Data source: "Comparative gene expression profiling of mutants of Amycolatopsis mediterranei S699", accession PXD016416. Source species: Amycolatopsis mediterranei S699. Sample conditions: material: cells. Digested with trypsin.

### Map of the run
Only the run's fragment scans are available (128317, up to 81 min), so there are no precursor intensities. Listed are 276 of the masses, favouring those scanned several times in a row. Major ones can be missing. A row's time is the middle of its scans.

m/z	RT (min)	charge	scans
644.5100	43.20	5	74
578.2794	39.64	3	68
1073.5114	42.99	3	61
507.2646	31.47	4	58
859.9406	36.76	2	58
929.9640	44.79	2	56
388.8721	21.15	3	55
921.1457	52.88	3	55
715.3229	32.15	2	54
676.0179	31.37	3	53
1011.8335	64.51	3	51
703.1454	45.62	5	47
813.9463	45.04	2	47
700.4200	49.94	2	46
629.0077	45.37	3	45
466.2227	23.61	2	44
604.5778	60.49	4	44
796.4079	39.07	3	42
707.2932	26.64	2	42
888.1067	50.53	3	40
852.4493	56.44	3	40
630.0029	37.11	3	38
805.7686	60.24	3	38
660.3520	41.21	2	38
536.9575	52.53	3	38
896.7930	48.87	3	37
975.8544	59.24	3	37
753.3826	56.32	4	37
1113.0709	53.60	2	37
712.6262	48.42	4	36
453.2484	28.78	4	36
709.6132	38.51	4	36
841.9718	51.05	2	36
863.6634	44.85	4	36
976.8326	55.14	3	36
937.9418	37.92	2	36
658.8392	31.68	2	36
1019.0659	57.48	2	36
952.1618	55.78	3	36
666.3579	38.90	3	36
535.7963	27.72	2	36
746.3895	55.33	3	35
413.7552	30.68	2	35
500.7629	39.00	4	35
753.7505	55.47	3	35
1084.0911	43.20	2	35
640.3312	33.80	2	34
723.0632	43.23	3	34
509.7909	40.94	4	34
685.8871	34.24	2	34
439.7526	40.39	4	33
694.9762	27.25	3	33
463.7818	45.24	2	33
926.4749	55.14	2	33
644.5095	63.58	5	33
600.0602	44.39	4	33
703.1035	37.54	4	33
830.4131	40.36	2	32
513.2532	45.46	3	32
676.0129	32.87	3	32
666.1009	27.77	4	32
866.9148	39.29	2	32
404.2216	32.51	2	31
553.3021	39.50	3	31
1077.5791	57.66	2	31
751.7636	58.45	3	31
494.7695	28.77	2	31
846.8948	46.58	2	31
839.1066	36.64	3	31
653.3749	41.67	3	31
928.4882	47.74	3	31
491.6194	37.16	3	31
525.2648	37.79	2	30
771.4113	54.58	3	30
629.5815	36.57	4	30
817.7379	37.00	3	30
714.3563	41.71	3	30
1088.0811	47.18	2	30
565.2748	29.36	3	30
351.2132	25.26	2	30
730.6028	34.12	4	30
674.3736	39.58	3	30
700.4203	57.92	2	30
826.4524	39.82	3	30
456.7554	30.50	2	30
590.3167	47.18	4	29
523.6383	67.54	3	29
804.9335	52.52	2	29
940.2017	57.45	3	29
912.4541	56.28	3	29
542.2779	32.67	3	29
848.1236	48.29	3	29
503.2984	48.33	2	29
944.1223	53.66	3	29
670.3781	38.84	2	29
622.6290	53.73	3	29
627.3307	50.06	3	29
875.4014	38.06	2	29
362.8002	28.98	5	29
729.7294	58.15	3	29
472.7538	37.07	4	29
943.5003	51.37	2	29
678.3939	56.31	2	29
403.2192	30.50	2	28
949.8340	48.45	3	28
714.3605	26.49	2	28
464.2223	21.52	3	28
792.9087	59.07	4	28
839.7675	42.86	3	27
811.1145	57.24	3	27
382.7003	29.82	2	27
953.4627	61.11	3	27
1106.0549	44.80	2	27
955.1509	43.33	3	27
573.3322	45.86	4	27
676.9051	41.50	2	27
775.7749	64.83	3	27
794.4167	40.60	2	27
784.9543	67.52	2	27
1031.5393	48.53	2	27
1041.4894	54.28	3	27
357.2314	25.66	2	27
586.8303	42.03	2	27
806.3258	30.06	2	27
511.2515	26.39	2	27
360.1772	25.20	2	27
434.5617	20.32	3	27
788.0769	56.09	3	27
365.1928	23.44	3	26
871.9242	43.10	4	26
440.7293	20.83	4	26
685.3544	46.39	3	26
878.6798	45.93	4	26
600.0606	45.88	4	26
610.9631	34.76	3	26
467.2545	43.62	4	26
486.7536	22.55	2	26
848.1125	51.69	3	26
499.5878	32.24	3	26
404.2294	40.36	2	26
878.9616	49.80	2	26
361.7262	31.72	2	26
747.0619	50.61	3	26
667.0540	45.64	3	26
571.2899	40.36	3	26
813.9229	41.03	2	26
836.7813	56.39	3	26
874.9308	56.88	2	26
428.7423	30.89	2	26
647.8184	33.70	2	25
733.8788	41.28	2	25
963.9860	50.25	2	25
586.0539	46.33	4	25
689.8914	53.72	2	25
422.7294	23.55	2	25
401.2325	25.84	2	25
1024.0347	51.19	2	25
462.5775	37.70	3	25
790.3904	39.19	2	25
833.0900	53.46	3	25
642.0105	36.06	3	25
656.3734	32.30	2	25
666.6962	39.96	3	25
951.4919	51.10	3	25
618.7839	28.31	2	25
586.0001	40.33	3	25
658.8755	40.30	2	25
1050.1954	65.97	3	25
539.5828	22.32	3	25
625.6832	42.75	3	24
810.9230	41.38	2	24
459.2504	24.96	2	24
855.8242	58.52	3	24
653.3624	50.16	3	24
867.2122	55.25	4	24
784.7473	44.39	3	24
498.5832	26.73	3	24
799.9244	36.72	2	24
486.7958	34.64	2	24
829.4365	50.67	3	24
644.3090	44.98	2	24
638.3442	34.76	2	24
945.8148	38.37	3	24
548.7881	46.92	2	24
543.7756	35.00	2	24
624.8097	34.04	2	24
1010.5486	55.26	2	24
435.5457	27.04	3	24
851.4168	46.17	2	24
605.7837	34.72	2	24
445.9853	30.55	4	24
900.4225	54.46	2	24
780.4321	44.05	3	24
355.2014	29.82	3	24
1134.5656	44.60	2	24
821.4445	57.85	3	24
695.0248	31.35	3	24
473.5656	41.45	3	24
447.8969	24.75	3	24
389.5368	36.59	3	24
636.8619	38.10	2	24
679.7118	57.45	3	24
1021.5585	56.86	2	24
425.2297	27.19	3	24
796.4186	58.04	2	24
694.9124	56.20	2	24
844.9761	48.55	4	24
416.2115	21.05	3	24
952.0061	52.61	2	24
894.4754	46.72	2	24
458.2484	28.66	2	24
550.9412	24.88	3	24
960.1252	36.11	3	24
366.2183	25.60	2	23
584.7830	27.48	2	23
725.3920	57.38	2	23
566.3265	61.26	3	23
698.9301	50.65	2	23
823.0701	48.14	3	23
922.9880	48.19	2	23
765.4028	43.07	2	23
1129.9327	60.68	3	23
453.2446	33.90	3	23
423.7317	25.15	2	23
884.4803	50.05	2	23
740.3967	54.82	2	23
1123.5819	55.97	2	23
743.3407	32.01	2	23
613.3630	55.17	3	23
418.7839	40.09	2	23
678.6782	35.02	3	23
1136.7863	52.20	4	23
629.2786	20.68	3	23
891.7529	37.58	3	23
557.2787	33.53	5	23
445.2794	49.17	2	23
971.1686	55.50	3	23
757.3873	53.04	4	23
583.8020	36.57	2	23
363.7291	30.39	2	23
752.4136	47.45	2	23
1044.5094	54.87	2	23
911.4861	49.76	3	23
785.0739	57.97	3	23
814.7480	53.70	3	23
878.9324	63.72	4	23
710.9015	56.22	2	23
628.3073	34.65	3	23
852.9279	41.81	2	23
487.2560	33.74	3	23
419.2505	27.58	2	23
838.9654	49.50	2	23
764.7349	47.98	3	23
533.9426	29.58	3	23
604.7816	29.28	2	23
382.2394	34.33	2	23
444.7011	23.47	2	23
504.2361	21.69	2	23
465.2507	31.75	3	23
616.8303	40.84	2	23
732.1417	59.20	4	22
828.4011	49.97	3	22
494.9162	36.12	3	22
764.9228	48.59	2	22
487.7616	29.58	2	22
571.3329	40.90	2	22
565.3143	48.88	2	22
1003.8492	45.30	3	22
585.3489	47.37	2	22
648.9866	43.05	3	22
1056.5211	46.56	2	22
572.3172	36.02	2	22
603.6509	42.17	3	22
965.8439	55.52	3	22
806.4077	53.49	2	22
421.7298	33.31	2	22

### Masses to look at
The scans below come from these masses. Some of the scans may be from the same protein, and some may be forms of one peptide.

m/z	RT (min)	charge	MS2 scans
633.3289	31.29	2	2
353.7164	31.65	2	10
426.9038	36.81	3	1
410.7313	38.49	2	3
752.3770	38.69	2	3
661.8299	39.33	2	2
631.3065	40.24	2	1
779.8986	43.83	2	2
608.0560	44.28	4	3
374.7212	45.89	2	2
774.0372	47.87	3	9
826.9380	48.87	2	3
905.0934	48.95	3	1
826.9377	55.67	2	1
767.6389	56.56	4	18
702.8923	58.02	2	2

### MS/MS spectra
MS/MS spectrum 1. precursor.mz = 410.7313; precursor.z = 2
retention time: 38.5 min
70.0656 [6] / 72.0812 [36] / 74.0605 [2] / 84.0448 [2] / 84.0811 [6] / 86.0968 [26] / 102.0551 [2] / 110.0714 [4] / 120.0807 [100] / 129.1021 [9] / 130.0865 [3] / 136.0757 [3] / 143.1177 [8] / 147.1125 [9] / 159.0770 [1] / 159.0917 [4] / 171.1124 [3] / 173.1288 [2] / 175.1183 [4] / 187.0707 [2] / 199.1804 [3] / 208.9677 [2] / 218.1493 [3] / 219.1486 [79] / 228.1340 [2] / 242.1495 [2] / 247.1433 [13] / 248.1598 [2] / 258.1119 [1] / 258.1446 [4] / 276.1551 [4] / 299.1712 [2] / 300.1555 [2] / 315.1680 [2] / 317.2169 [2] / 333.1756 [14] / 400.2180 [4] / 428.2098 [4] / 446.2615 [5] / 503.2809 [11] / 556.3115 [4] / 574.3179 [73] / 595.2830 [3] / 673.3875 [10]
Top candidate: FVAGLGEK
Reliability: high
From: DinB-like domain-containing protein (RAM_15300, A0A9R0U8E6)
Fragment assignments:
72.0812 immonium V
84.0448 immonium E-H2O
84.0811 immonium K-NH3
86.0968 immonium L/I
102.0551 immonium E
120.0807 immonium F
129.1021 y1-H2O
130.0865 y1-NH3
143.1177 internal VA-CO
147.1125 y1
159.0770 internal GE-CO
171.1124 internal VA
187.0707 internal GE
219.1486 a2
228.1340 internal VAG
242.1495 internal AGL
247.1433 b2
258.1446 y2-H2O
276.1551 y2
299.1712 internal AGLG
300.1555 internal LGE
315.1680 y3-H2O
333.1756 y3
446.2615 y4
503.2809 y5
556.3115 y6-H2O
574.3179 y6
673.3875 y7

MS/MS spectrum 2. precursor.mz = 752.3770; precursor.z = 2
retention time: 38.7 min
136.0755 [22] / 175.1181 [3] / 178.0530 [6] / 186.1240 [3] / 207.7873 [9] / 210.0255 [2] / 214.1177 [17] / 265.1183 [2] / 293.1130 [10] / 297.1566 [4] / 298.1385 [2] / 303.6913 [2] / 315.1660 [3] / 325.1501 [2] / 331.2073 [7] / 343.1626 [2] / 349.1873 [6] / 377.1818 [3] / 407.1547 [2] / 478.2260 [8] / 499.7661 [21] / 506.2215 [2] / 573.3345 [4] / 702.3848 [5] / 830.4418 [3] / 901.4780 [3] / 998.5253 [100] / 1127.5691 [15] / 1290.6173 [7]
Top candidate: GGVYEPAQEIEGVR
Reliability: high
From: glucarate dehydratase (RAM_30635, A0A9R0P1T9)
Fragment assignments:
136.0755 immonium Y
175.1181 y1
186.1240 a3
214.1177 b3
265.1183 internal YE-CO
293.1130 internal YE
297.1566 internal PAQ
298.1385 internal EPA
331.2073 y3
349.1873 a4
377.1818 b4
478.2260 a5
499.7661 y9++
506.2215 b5
573.3345 y5
702.3848 y6
830.4418 y7
901.4780 y8
998.5253 y9
1127.5691 y10
1290.6173 y11

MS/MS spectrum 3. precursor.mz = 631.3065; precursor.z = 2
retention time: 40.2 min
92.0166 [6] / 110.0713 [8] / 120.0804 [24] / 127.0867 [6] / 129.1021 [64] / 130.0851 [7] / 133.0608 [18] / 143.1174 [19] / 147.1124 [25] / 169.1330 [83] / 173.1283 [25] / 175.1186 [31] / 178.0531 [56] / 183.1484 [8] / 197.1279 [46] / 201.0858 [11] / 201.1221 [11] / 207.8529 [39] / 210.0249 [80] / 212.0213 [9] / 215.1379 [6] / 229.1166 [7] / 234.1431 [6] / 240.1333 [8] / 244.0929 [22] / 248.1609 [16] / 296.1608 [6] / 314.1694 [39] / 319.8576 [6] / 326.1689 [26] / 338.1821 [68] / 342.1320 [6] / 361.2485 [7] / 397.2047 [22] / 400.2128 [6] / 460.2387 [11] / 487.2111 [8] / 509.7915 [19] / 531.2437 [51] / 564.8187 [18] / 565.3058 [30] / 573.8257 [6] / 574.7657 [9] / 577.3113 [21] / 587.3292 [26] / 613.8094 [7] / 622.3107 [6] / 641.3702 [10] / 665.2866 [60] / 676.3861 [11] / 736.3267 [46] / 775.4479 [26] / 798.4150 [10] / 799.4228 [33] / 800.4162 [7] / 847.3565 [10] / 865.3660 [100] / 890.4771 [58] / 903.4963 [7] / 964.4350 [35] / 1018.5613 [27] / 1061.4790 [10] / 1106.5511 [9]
Top candidate: LSPVEAPDDYR
Reliability: high
From: DNA primase (dnaG, A0A9R0P302)
Fragment assignments:
173.1283 a2
175.1186 y1
201.1221 b2
326.1689 internal PVE
338.1821 y2
397.2047 internal PVEA
531.2437 y9++
574.7657 y10++
622.3107 p-H2O++
665.2866 y5
736.3267 y6
847.3565 y7-H2O
865.3660 y7
964.4350 y8
1061.4790 y9

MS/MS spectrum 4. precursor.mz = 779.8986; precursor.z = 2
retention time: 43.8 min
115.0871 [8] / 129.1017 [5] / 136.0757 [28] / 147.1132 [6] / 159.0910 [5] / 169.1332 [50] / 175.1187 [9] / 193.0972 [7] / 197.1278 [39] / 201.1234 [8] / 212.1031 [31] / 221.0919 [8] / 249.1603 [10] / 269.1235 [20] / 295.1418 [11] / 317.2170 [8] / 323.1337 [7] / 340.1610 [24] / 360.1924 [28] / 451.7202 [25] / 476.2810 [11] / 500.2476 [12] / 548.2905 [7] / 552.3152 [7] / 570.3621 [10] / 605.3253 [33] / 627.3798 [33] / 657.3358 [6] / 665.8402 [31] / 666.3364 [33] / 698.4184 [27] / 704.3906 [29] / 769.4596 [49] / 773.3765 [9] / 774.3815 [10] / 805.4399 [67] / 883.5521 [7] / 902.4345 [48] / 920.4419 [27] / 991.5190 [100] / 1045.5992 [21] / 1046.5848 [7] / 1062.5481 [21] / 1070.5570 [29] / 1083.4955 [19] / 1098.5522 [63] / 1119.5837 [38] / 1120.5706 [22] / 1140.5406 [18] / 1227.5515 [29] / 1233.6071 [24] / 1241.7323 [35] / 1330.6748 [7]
Top candidate: IDPNGAWTVETSIR
Reliability: high
From: glucarate dehydratase (RAM_30635, A0A9R0P1T9)
Fragment assignments:
159.0910 immonium W
175.1187 y1
201.1234 a2
269.1235 internal PNG
340.1610 internal PNGA
476.2810 y4
605.3253 y5
665.8402 y12++
666.3364 y12++ 13C
704.3906 y6
805.4399 y7
991.5190 y8
1062.5481 y9
1083.4955 b10
1119.5837 y10
1233.6071 y11
1330.6748 y12
Probably co-isolated: IYDRPEQPVPVYIAAGGPVVAK/3 at m/z 780.43, with y1 147.1132, y3 317.2170, y6 570.3621, y7 627.3798, y8 698.4184, y9 769.4596, b6 774.3815, b7 902.4345, y11 1045.5992, b9 1098.5522

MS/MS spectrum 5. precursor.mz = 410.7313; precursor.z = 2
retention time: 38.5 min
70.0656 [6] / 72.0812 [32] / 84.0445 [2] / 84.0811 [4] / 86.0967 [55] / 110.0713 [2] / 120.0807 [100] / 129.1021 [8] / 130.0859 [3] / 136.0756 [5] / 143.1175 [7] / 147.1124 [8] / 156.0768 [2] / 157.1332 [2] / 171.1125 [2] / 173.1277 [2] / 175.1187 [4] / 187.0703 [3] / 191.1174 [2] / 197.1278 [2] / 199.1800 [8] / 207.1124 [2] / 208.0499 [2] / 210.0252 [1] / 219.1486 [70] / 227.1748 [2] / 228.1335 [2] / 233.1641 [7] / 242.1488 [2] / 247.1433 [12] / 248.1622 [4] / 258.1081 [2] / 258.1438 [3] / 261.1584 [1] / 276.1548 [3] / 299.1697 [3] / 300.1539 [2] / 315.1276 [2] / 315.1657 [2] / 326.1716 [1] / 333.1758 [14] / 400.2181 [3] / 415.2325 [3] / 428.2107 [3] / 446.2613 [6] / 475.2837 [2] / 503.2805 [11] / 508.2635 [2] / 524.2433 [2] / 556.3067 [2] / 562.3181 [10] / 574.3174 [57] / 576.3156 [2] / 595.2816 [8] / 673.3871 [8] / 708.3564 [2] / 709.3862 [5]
The same precursor as scan 1 and at about the same time. Shared peaks include scan 1's b2, y1, y2, y3, y4, y5, y6 and y7.
Top candidate: FVAGLGEK
Reliability: high
From: DinB-like domain-containing protein (RAM_15300, A0A9R0U8E6)
Fragment assignments:
72.0812 immonium V
84.0445 immonium E-H2O
84.0811 immonium K-NH3
86.0967 immonium L/I
120.0807 immonium F
129.1021 y1-H2O
130.0859 y1-NH3
143.1175 internal VA-CO
147.1124 y1
171.1125 internal VA
187.0703 internal GE
219.1486 a2
228.1335 internal VAG
242.1488 internal AGL
247.1433 b2
258.1438 y2-H2O
276.1548 y2
299.1697 internal AGLG
300.1539 internal LGE
315.1657 y3-H2O
333.1758 y3
446.2613 y4
503.2805 y5
556.3067 y6-H2O
574.3174 y6
673.3871 y7

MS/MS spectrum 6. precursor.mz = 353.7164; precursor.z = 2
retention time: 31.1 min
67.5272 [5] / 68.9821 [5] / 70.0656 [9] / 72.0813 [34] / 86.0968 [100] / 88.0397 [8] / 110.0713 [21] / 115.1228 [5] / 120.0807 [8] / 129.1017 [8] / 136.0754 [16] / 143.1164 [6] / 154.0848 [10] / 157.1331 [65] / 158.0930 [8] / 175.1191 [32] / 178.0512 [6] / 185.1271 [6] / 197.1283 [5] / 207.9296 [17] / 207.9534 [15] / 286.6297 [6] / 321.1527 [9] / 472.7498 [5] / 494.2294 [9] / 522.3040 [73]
Top candidate: unidentified

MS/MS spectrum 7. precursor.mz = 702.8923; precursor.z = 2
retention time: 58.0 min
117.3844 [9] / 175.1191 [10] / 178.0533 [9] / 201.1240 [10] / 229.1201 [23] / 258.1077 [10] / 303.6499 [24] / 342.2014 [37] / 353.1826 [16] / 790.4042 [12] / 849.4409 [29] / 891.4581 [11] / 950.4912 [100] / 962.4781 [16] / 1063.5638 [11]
Top candidate: IDLITFVEAVER
Reliability: fairly high
From: DNA primase (dnaG, A0A9R0P302)
Fragment assignments:
175.1191 y1
201.1240 a2
229.1201 b2
342.2014 b3
849.4409 y7
950.4912 y8
1063.5638 y9

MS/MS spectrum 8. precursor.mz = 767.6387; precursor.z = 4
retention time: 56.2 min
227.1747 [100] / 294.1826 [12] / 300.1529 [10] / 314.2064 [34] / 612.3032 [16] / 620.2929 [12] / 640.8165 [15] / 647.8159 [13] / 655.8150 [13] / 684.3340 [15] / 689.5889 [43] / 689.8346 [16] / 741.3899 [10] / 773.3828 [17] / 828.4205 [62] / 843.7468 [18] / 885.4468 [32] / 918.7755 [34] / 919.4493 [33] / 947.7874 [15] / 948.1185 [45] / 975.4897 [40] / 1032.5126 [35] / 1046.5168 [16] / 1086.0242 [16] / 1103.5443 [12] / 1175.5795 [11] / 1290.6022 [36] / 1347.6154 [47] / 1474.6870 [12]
Top candidate: unidentified

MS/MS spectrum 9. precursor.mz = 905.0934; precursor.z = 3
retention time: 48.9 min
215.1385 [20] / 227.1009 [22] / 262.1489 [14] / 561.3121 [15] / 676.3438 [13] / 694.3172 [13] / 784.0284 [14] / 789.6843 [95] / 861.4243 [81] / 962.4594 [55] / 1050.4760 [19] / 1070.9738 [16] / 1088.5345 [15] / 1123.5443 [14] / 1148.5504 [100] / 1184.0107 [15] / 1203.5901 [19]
Top candidate: VQDDHVADVAGTEQVWTGQDWLSR via the M+1 peak
Reliability: fairly high
From: DinB-like domain-containing protein (RAM_15300, A0A9R0U8E6)
Fragment assignments:
262.1489 y2
561.3121 y4
676.3438 y5
694.3172 b6
861.4243 y7
962.4594 y8
1050.4760 b10
1148.5504 y9

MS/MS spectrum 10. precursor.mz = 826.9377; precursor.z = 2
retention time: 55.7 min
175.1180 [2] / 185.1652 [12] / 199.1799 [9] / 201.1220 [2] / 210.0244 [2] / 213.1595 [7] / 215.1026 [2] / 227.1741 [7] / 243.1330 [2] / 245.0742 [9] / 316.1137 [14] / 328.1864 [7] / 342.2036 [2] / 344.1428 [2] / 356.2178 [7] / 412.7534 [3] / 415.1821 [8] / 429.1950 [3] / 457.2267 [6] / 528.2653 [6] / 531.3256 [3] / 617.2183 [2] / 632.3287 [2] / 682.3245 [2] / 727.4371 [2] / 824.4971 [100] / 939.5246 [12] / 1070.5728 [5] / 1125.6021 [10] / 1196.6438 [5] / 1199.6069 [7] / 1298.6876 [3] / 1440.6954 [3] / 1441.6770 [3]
Top candidate: IVDEAWDPPVSLGVR
Reliability: high
From: DinB-like domain-containing protein (RAM_15300, A0A9R0U8E6)
Fragment assignments:
175.1180 y1
185.1652 a2
201.1220 internal SL
213.1595 b2
215.1026 internal VD
245.0742 internal DE
316.1137 internal DEA
328.1864 b3
344.1428 internal VDE
412.7534 y8++
415.1821 internal VDEA
457.2267 b4
528.2653 b5
531.3256 y5
727.4371 y7
824.4971 y8
939.5246 y9
1125.6021 y10
1196.6438 y11
1440.6954 y13
Probably co-isolated: LLEVEELPVEGDLAK/2 at m/z 827.45, with b2 227.1741, b3 356.2178, y10 1070.5728, y11 1199.6069, y12 1298.6876

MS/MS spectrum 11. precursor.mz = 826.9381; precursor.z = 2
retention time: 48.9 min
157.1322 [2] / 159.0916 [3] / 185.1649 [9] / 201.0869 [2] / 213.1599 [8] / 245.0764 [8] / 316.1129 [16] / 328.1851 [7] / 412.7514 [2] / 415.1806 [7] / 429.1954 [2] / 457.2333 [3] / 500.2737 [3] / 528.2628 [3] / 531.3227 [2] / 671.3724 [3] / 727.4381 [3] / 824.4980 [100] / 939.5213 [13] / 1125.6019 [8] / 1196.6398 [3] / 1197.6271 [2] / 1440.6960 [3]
Same precursor as scan 10, but 7 min earlier. Recurring here: scan 10's y5, y7, y8, y8++, y9, y10, y11 and y13.
Top candidate: IVDEAWDPPVSLGVR
Reliability: high
From: DinB-like domain-containing protein (RAM_15300, A0A9R0U8E6)
Fragment assignments:
159.0916 immonium W
185.1649 a2
201.0869 internal EA
213.1599 b2
245.0764 internal DE
316.1129 internal DEA
328.1851 b3
412.7514 y8++
415.1806 internal VDEA
457.2333 b4
528.2628 b5
531.3227 y5
727.4381 y7
824.4980 y8
939.5213 y9
1125.6019 y10
1196.6398 y11
1440.6960 y13

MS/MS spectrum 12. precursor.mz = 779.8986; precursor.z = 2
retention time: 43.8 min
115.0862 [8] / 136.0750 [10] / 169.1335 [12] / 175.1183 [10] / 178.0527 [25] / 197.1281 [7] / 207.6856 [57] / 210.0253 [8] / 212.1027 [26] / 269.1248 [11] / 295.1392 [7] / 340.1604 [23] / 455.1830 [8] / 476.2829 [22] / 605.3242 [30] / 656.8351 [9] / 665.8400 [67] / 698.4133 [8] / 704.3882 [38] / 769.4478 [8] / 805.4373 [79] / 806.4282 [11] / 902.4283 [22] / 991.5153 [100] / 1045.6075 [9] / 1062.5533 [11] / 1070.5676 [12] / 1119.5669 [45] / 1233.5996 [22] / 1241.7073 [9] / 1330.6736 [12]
Same precursor as scan 4 and at about the same time. The peaks in common include that scan's y6, y7, y8, y9, y10, y11, y12 and y12++.
Top candidate: IDPNGAWTVETSIR
Reliability: high
From: glucarate dehydratase (RAM_30635, A0A9R0P1T9)
Fragment assignments:
175.1183 y1
212.1027 internal PN
269.1248 internal PNG
340.1604 internal PNGA
476.2829 y4
605.3242 y5
656.8351 y12-H2O++
665.8400 y12++
704.3882 y6
805.4373 y7
991.5153 y8
1062.5533 y9
1119.5669 y10
1233.5996 y11
1330.6736 y12

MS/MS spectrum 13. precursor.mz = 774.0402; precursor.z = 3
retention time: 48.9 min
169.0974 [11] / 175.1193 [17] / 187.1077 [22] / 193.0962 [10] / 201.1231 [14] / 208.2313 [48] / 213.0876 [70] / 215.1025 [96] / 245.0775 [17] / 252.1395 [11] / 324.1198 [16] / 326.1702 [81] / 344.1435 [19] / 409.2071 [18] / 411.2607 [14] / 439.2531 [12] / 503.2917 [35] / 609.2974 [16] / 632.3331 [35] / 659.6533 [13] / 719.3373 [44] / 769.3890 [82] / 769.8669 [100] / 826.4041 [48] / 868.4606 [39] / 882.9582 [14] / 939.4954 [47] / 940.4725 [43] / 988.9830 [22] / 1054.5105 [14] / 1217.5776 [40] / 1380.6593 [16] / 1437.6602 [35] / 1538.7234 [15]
Top candidate: VDEPDLLTGYYDAVHEQTVR
Reliability: high
From: DinB-like domain-containing protein (RAM_15300, A0A9R0U8E6)
Fragment assignments:
175.1193 y1
187.1077 a2
201.1231 internal TV
213.0876 internal PD
215.1025 b2
245.0775 internal DE
326.1702 internal PDL
344.1435 b3
439.2531 internal PDLL
503.2917 y4
609.2974 y10++
632.3331 y5
719.3373 y12++
769.3890 y6
769.8669 y13++
826.4041 y14++
868.4606 y7
882.9582 y15++
939.4954 y8
940.4725 b9
988.9830 y17++
1054.5105 y9
1217.5776 y10
1380.6593 y11
1437.6602 y12
1538.7234 y13

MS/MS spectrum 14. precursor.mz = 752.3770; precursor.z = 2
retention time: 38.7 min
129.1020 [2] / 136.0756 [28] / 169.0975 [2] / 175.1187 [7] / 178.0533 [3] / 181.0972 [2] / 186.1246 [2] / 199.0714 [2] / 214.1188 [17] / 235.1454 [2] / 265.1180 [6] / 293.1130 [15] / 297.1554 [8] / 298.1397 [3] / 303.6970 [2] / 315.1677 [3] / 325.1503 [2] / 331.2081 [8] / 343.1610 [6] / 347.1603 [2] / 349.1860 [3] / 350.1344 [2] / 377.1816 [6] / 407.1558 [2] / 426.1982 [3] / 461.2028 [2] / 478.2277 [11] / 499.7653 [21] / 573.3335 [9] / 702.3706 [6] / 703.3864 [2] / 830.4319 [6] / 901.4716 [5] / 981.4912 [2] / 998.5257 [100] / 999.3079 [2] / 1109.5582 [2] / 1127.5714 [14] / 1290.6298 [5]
Same precursor as scan 2 and at about the same time. Recurring here: scan 2's y5, y6, y7, y8, y9, y9++, y10 and y11.
Top candidate: GGVYEPAQEIEGVR
Reliability: high
From: glucarate dehydratase (RAM_30635, A0A9R0P1T9)
Fragment assignments:
136.0756 immonium Y
169.0975 internal PA
175.1187 y1
186.1246 a3
214.1188 b3
265.1180 internal YE-CO
293.1130 internal YE
297.1554 internal PAQ
298.1397 internal EPA
331.2081 y3
349.1860 a4
377.1816 b4
426.1982 internal EPAQ
461.2028 internal YEPA
499.7653 y9++
573.3335 y5
702.3706 y6
830.4319 y7
901.4716 y8
981.4912 y9-NH3
998.5257 y9
1109.5582 y10-H2O
1127.5714 y10
1290.6298 y11

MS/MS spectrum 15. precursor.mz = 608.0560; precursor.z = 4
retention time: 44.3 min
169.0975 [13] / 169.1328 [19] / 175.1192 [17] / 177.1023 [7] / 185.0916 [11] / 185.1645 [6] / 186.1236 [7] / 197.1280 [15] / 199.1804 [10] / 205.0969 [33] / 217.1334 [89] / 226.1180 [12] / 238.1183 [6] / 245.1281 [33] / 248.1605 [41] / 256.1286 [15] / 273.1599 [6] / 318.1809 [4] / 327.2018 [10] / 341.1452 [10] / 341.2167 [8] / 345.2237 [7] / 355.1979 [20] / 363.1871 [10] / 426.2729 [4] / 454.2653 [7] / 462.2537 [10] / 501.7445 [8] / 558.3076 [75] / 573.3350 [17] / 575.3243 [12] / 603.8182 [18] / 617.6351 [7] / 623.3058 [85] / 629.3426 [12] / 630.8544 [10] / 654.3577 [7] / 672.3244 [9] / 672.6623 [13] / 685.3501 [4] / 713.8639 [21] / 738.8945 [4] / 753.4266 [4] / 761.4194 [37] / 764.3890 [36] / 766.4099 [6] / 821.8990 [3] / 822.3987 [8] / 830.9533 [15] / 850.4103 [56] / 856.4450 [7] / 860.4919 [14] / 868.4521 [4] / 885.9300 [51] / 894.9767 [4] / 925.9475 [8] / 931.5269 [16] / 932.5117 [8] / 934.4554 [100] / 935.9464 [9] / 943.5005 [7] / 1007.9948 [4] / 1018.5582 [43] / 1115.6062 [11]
Top candidate: FGLPFPAGDTGYGHRPADVEAVR
Reliability: high
From: DinB-like domain-containing protein (RAM_15300, A0A9R0U8E6)
Fragment assignments:
169.0975 internal PA
175.1192 y1
177.1023 a2
205.0969 b2
217.1334 internal PF-CO
226.1180 internal PAG
245.1281 internal PF
318.1809 b3
341.1452 internal PAGD
345.2237 y3
573.3350 y5
603.8182 y11++
623.3058 y18+++
672.3244 y19+++
672.6623 y19+++ 13C
685.3501 y12++
713.8639 y13++
764.3890 y14++
821.8990 y15++
850.4103 y16++
856.4450 y8
885.9300 y17++
925.9475 y18-NH3++
934.4554 y18++
1007.9948 y19++
Probably co-isolated: VPSAVWIVDTK/2 at m/z 607.84, with b2 197.1280, y2 248.1605, b4 355.1979, y3 363.1871, b5 454.2653, y4 462.2537, b7 753.4266, y6 761.4194, y7 860.4919, y8 931.5269, y9 1018.5582, y10 1115.6062

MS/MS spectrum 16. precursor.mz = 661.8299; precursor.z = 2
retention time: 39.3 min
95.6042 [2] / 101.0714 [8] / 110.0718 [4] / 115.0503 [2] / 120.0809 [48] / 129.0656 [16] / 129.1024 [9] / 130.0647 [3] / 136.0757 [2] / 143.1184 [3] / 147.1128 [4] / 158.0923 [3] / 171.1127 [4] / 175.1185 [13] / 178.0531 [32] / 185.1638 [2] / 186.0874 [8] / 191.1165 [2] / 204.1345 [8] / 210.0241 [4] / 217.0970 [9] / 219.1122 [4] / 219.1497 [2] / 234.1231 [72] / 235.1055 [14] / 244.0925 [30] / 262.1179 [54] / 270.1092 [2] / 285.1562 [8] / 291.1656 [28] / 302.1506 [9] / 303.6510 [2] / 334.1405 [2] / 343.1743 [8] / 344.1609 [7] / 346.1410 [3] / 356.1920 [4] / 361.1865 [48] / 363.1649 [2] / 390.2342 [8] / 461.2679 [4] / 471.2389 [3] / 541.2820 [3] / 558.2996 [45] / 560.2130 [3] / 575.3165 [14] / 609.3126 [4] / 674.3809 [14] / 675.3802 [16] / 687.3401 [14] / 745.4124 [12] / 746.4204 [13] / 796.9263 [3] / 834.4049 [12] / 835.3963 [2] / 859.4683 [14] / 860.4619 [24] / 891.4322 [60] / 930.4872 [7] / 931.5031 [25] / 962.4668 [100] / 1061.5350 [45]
Top candidate: NFVAGFEPNTAR
Reliability: high
From: glucarate dehydratase (RAM_30635, A0A9R0P1T9)
Fragment assignments:
120.0809 immonium F
143.1184 internal VA-CO
158.0923 y1-NH3
171.1127 internal VA
175.1185 y1
234.1231 a2
262.1179 b2
334.1405 internal GFE
343.1743 b3-H2O
344.1609 b3-NH3
361.1865 b3
471.2389 b5-H2O
558.2996 y5
687.3401 y6
834.4049 y7
891.4322 y8
962.4668 y9
1061.5350 y10
Probably co-isolated: GADFANAVNAVSGK/2 at m/z 660.83, with b2 129.0656, y1 147.1128, y2 204.1345, b3 244.0925, y3 291.1656, y4 390.2342, y5 461.2679, y6 575.3165, y7 674.3809

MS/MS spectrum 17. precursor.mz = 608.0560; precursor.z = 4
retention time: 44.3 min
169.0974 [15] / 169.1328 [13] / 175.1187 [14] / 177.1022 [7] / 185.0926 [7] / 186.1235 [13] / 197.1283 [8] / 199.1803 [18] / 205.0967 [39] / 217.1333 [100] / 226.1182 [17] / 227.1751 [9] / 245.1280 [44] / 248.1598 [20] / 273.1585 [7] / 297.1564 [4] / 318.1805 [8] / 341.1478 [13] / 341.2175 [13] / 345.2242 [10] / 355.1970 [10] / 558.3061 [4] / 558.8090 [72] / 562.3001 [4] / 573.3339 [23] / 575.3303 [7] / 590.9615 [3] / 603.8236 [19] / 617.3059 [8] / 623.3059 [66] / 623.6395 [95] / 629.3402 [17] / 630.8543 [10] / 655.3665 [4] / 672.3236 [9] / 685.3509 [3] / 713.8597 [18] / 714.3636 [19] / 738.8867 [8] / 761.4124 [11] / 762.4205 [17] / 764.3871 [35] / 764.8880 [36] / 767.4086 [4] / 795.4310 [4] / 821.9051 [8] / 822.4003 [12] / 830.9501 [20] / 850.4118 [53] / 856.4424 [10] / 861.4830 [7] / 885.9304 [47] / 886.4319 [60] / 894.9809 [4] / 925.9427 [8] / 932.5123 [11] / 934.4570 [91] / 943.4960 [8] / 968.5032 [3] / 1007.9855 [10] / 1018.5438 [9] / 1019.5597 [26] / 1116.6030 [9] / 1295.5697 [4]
Same precursor as scan 15 and at about the same time. The peaks in common include scan 15's y14++, y15++, y16++, y17++, y18++, y18+++, y19++ and y19+++.
Top candidate: FGLPFPAGDTGYGHRPADVEAVR
Reliability: high
From: DinB-like domain-containing protein (RAM_15300, A0A9R0U8E6)
Fragment assignments:
175.1187 y1
177.1022 a2
205.0967 b2
226.1182 internal PAG
318.1805 b3
341.1478 internal PAGD
345.2242 y3
562.3001 b5
573.3339 y5
590.9615 y17+++
603.8236 y11++
623.3059 y18+++
623.6395 y18+++ 13C
672.3236 y19+++
685.3509 y12++
713.8597 y13++
714.3636 y13++ 13C
764.3871 y14++
764.8880 y14++ 13C
821.9051 y15++
822.4003 y15++ 13C
850.4118 y16++
856.4424 y8
885.9304 y17++
886.4319 y17++ 13C
925.9427 y18-NH3++
934.4570 y18++
1007.9855 y19++

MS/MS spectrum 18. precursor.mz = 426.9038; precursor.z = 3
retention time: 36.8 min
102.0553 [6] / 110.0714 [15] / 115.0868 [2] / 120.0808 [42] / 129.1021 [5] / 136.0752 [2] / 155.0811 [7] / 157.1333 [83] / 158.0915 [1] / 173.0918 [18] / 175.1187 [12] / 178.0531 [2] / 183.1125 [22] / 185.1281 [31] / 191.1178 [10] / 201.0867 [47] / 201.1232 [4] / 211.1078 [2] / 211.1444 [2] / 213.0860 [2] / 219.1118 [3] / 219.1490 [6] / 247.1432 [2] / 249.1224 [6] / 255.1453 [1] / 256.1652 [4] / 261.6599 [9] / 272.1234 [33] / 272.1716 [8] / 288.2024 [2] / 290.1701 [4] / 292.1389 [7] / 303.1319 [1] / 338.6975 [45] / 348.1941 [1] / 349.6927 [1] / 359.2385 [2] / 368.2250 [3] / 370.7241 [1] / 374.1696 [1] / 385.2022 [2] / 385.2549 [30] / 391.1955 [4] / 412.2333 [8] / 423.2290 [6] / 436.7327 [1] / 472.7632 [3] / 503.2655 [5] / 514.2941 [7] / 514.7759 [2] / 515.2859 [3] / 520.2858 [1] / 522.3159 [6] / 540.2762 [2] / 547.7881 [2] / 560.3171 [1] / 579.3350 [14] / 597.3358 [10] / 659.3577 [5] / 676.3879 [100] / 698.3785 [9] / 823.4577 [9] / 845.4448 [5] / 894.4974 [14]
Top candidate: ALAEAFPGHPLR
Reliability: high
From: glucarate dehydratase (RAM_30635, A0A9R0P1T9)
Fragment assignments:
102.0553 immonium E
110.0714 immonium H
120.0808 immonium F
155.0811 internal PG
157.1333 a2
158.0915 y1-NH3
173.0918 internal AE-CO
175.1187 y1
185.1281 b2
191.1178 internal AF-CO
201.0867 internal AE
211.1444 internal PL
219.1118 internal AF
256.1652 b3
261.6599 y4++
272.1234 internal AEA
288.2024 y2
290.1701 y5++
292.1389 internal PGH
338.6975 y6++
368.2250 y3-NH3
385.2549 y3
412.2333 y7++
503.2655 y9-H2O++
522.3159 y4
547.7881 y10++
579.3350 y5
659.3577 y6-NH3
676.3879 y6
823.4577 y7
894.4974 y8

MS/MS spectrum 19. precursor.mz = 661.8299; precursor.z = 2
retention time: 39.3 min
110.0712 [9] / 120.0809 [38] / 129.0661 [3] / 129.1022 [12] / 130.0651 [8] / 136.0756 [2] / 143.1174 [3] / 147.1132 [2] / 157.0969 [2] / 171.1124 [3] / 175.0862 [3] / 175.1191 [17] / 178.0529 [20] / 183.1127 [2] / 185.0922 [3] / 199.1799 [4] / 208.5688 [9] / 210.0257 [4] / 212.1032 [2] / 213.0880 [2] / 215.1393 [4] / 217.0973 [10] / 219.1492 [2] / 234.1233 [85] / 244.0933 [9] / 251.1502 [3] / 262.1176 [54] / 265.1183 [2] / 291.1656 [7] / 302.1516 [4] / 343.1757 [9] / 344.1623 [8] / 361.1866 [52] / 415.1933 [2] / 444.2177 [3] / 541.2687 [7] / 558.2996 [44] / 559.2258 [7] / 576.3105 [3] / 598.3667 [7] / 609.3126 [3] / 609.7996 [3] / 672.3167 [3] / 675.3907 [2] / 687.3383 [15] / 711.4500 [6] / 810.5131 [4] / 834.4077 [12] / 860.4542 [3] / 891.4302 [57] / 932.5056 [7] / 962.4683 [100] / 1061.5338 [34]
The same precursor as scan 16 and at about the same time. The peaks in common include that scan's b3, y1, y5, y6, y7, y8, y9 and y10.
Top candidate: NFVAGFEPNTAR
Reliability: high
From: glucarate dehydratase (RAM_30635, A0A9R0P1T9)
Fragment assignments:
120.0809 immonium F
129.0661 internal AG
143.1174 internal VA-CO
171.1124 internal VA
175.1191 y1
212.1032 internal PN
234.1233 a2
262.1176 b2
343.1757 b3-H2O
344.1623 b3-NH3
361.1866 b3
415.1933 b4-NH3
444.2177 y4-NH3
541.2687 y5-NH3
558.2996 y5
687.3383 y6
834.4077 y7
891.4302 y8
962.4683 y9
1061.5338 y10

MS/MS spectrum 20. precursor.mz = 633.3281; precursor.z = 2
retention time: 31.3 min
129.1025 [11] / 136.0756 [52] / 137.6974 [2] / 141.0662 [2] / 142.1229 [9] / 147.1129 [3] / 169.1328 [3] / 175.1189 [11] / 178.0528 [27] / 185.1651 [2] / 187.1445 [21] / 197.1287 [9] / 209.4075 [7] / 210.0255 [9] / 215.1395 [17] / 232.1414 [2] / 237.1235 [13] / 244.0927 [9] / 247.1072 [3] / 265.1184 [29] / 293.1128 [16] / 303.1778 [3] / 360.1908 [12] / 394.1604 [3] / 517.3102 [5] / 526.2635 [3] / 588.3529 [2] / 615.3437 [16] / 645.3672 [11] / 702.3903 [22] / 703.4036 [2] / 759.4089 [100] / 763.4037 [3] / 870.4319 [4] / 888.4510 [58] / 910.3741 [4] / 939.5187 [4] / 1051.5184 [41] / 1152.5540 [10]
Top candidate: LTYEGGGATIQR
Reliability: high
From: DNA primase (dnaG, A0A9R0P302)
Fragment assignments:
136.0756 immonium Y
175.1189 y1
187.1445 a2
197.1287 b2-H2O
215.1395 b2
237.1235 internal TY-CO
244.0927 internal EGG
247.1072 internal TY-H2O
265.1184 internal TY
293.1128 internal YE
303.1778 y2
360.1908 b3-H2O
394.1604 internal TYE
517.3102 y4
526.2635 y10++
588.3529 y5
645.3672 y6
702.3903 y7
759.4089 y8
888.4510 y9
1051.5184 y10

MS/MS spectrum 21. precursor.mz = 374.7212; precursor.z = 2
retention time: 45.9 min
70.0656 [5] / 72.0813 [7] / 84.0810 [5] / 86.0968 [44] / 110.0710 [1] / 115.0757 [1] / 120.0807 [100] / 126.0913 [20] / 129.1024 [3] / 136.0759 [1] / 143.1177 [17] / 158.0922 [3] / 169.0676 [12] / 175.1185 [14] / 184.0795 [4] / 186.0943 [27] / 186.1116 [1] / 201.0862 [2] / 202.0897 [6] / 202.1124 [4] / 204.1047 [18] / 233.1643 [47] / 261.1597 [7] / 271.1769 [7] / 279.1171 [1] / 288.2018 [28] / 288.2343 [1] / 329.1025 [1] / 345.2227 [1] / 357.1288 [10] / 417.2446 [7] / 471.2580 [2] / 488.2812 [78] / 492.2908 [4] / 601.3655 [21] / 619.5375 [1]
Top candidate: no peptide assigned

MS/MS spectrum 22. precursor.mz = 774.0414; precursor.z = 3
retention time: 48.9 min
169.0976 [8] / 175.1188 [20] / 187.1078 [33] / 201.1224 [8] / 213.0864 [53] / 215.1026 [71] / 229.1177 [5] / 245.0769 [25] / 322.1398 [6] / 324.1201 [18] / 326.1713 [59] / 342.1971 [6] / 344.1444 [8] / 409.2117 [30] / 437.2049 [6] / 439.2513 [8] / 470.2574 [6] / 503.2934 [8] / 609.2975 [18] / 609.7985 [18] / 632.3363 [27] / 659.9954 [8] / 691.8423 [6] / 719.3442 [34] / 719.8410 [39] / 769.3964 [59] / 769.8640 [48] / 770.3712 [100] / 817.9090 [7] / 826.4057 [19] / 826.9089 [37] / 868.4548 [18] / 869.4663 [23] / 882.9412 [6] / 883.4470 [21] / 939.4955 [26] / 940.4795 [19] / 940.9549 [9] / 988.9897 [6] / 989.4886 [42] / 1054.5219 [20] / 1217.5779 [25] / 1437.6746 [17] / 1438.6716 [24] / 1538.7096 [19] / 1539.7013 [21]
Same precursor as scan 13 and at about the same time. Recurring here: that scan's y10++, y12, y12++, y13, y13++, y14++, y15++ and y17++.
Top candidate: VDEPDLLTGYYDAVHEQTVR
Reliability: high
From: DinB-like domain-containing protein (RAM_15300, A0A9R0U8E6)
Fragment assignments:
175.1188 y1
187.1078 a2
201.1224 internal TV
213.0864 internal PD
215.1026 b2
229.1177 internal DL
245.0769 internal DE
322.1398 internal TGY
326.1713 internal PDL
344.1444 b3
439.2513 internal PDLL
470.2574 y8++
503.2934 y4
609.2975 y10++
609.7985 y10++ 13C
632.3363 y5
719.3442 y12++
719.8410 y12++ 13C
769.3964 y6
769.8640 y13++
826.4057 y14++
826.9089 y14++ 13C
868.4548 y7
882.9412 y15++
883.4470 b8
939.4955 y8
988.9897 y17++
1054.5219 y9
1217.5779 y10
1437.6746 y12
1438.6716 y12 13C
1538.7096 y13
1539.7013 y13 13C

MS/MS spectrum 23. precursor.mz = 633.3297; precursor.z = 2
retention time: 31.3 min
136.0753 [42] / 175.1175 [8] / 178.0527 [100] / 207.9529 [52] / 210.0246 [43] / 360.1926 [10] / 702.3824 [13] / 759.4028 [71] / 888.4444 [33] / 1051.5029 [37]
Same precursor as scan 20 and at about the same time. Recurring here: that scan's y1, y7, y8, y9 and y10.
Top candidate: LTYEGGGATIQR
Reliability: fairly high
From: DNA primase (dnaG, A0A9R0P302)
Fragment assignments:
136.0753 immonium Y
175.1175 y1
702.3824 y7
759.4028 y8
888.4444 y9
1051.5029 y10

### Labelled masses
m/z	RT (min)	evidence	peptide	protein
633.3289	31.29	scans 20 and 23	LTYEGGGATIQR	dnaG
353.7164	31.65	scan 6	unknown	-
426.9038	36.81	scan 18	ALAEAFPGHPLR	glucarate dehydratase (A0A9R0P1T9)
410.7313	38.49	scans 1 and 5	FVAGLGEK	DinB-like domain-containing protein (A0A9R0U8E6)
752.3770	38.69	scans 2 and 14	GGVYEPAQEIEGVR	glucarate dehydratase (A0A9R0P1T9)
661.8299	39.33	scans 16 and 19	NFVAGFEPNTAR	glucarate dehydratase (A0A9R0P1T9)
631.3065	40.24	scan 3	LSPVEAPDDYR	dnaG
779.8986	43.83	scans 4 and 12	IDPNGAWTVETSIR	glucarate dehydratase (A0A9R0P1T9)
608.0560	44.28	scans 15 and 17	FGLPFPAGDTGYGHRPADVEAVR	DinB-like domain-containing protein (A0A9R0U8E6)
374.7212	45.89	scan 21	unknown	-
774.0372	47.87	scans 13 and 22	VDEPDLLTGYYDAVHEQTVR	DinB-like domain-containing protein (A0A9R0U8E6)
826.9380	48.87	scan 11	IVDEAWDPPVSLGVR	DinB-like domain-containing protein (A0A9R0U8E6)
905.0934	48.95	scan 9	VQDDHVADVAGTEQVWTGQDWLSR via the M+1 peak	DinB-like domain-containing protein (A0A9R0U8E6)
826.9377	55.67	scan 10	IVDEAWDPPVSLGVR	DinB-like domain-containing protein (A0A9R0U8E6)
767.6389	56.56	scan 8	unknown	-
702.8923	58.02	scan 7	IDLITFVEAVER	dnaG

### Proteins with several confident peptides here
- Scans 1, 5, 9, 10, 11, 13, 15, 17 and 22: 5 peptides of DinB-like domain-containing protein (RAM_15300, A0A9R0U8E6). These scans cover residues 51-125 and 130-144 of its 171 residues.
- Scans 2, 4, 12, 14, 16, 18 and 19: 4 peptides of glucarate dehydratase (RAM_30635, A0A9R0P1T9). These scans cover residues 190-229 and 406-417 of its 418 residues.
- Scans 3, 7, 20 and 23: 3 peptides of DNA primase (dnaG, A0A9R0P302). These scans cover residues 81-92, 101-112 and 601-611 of its 637 residues.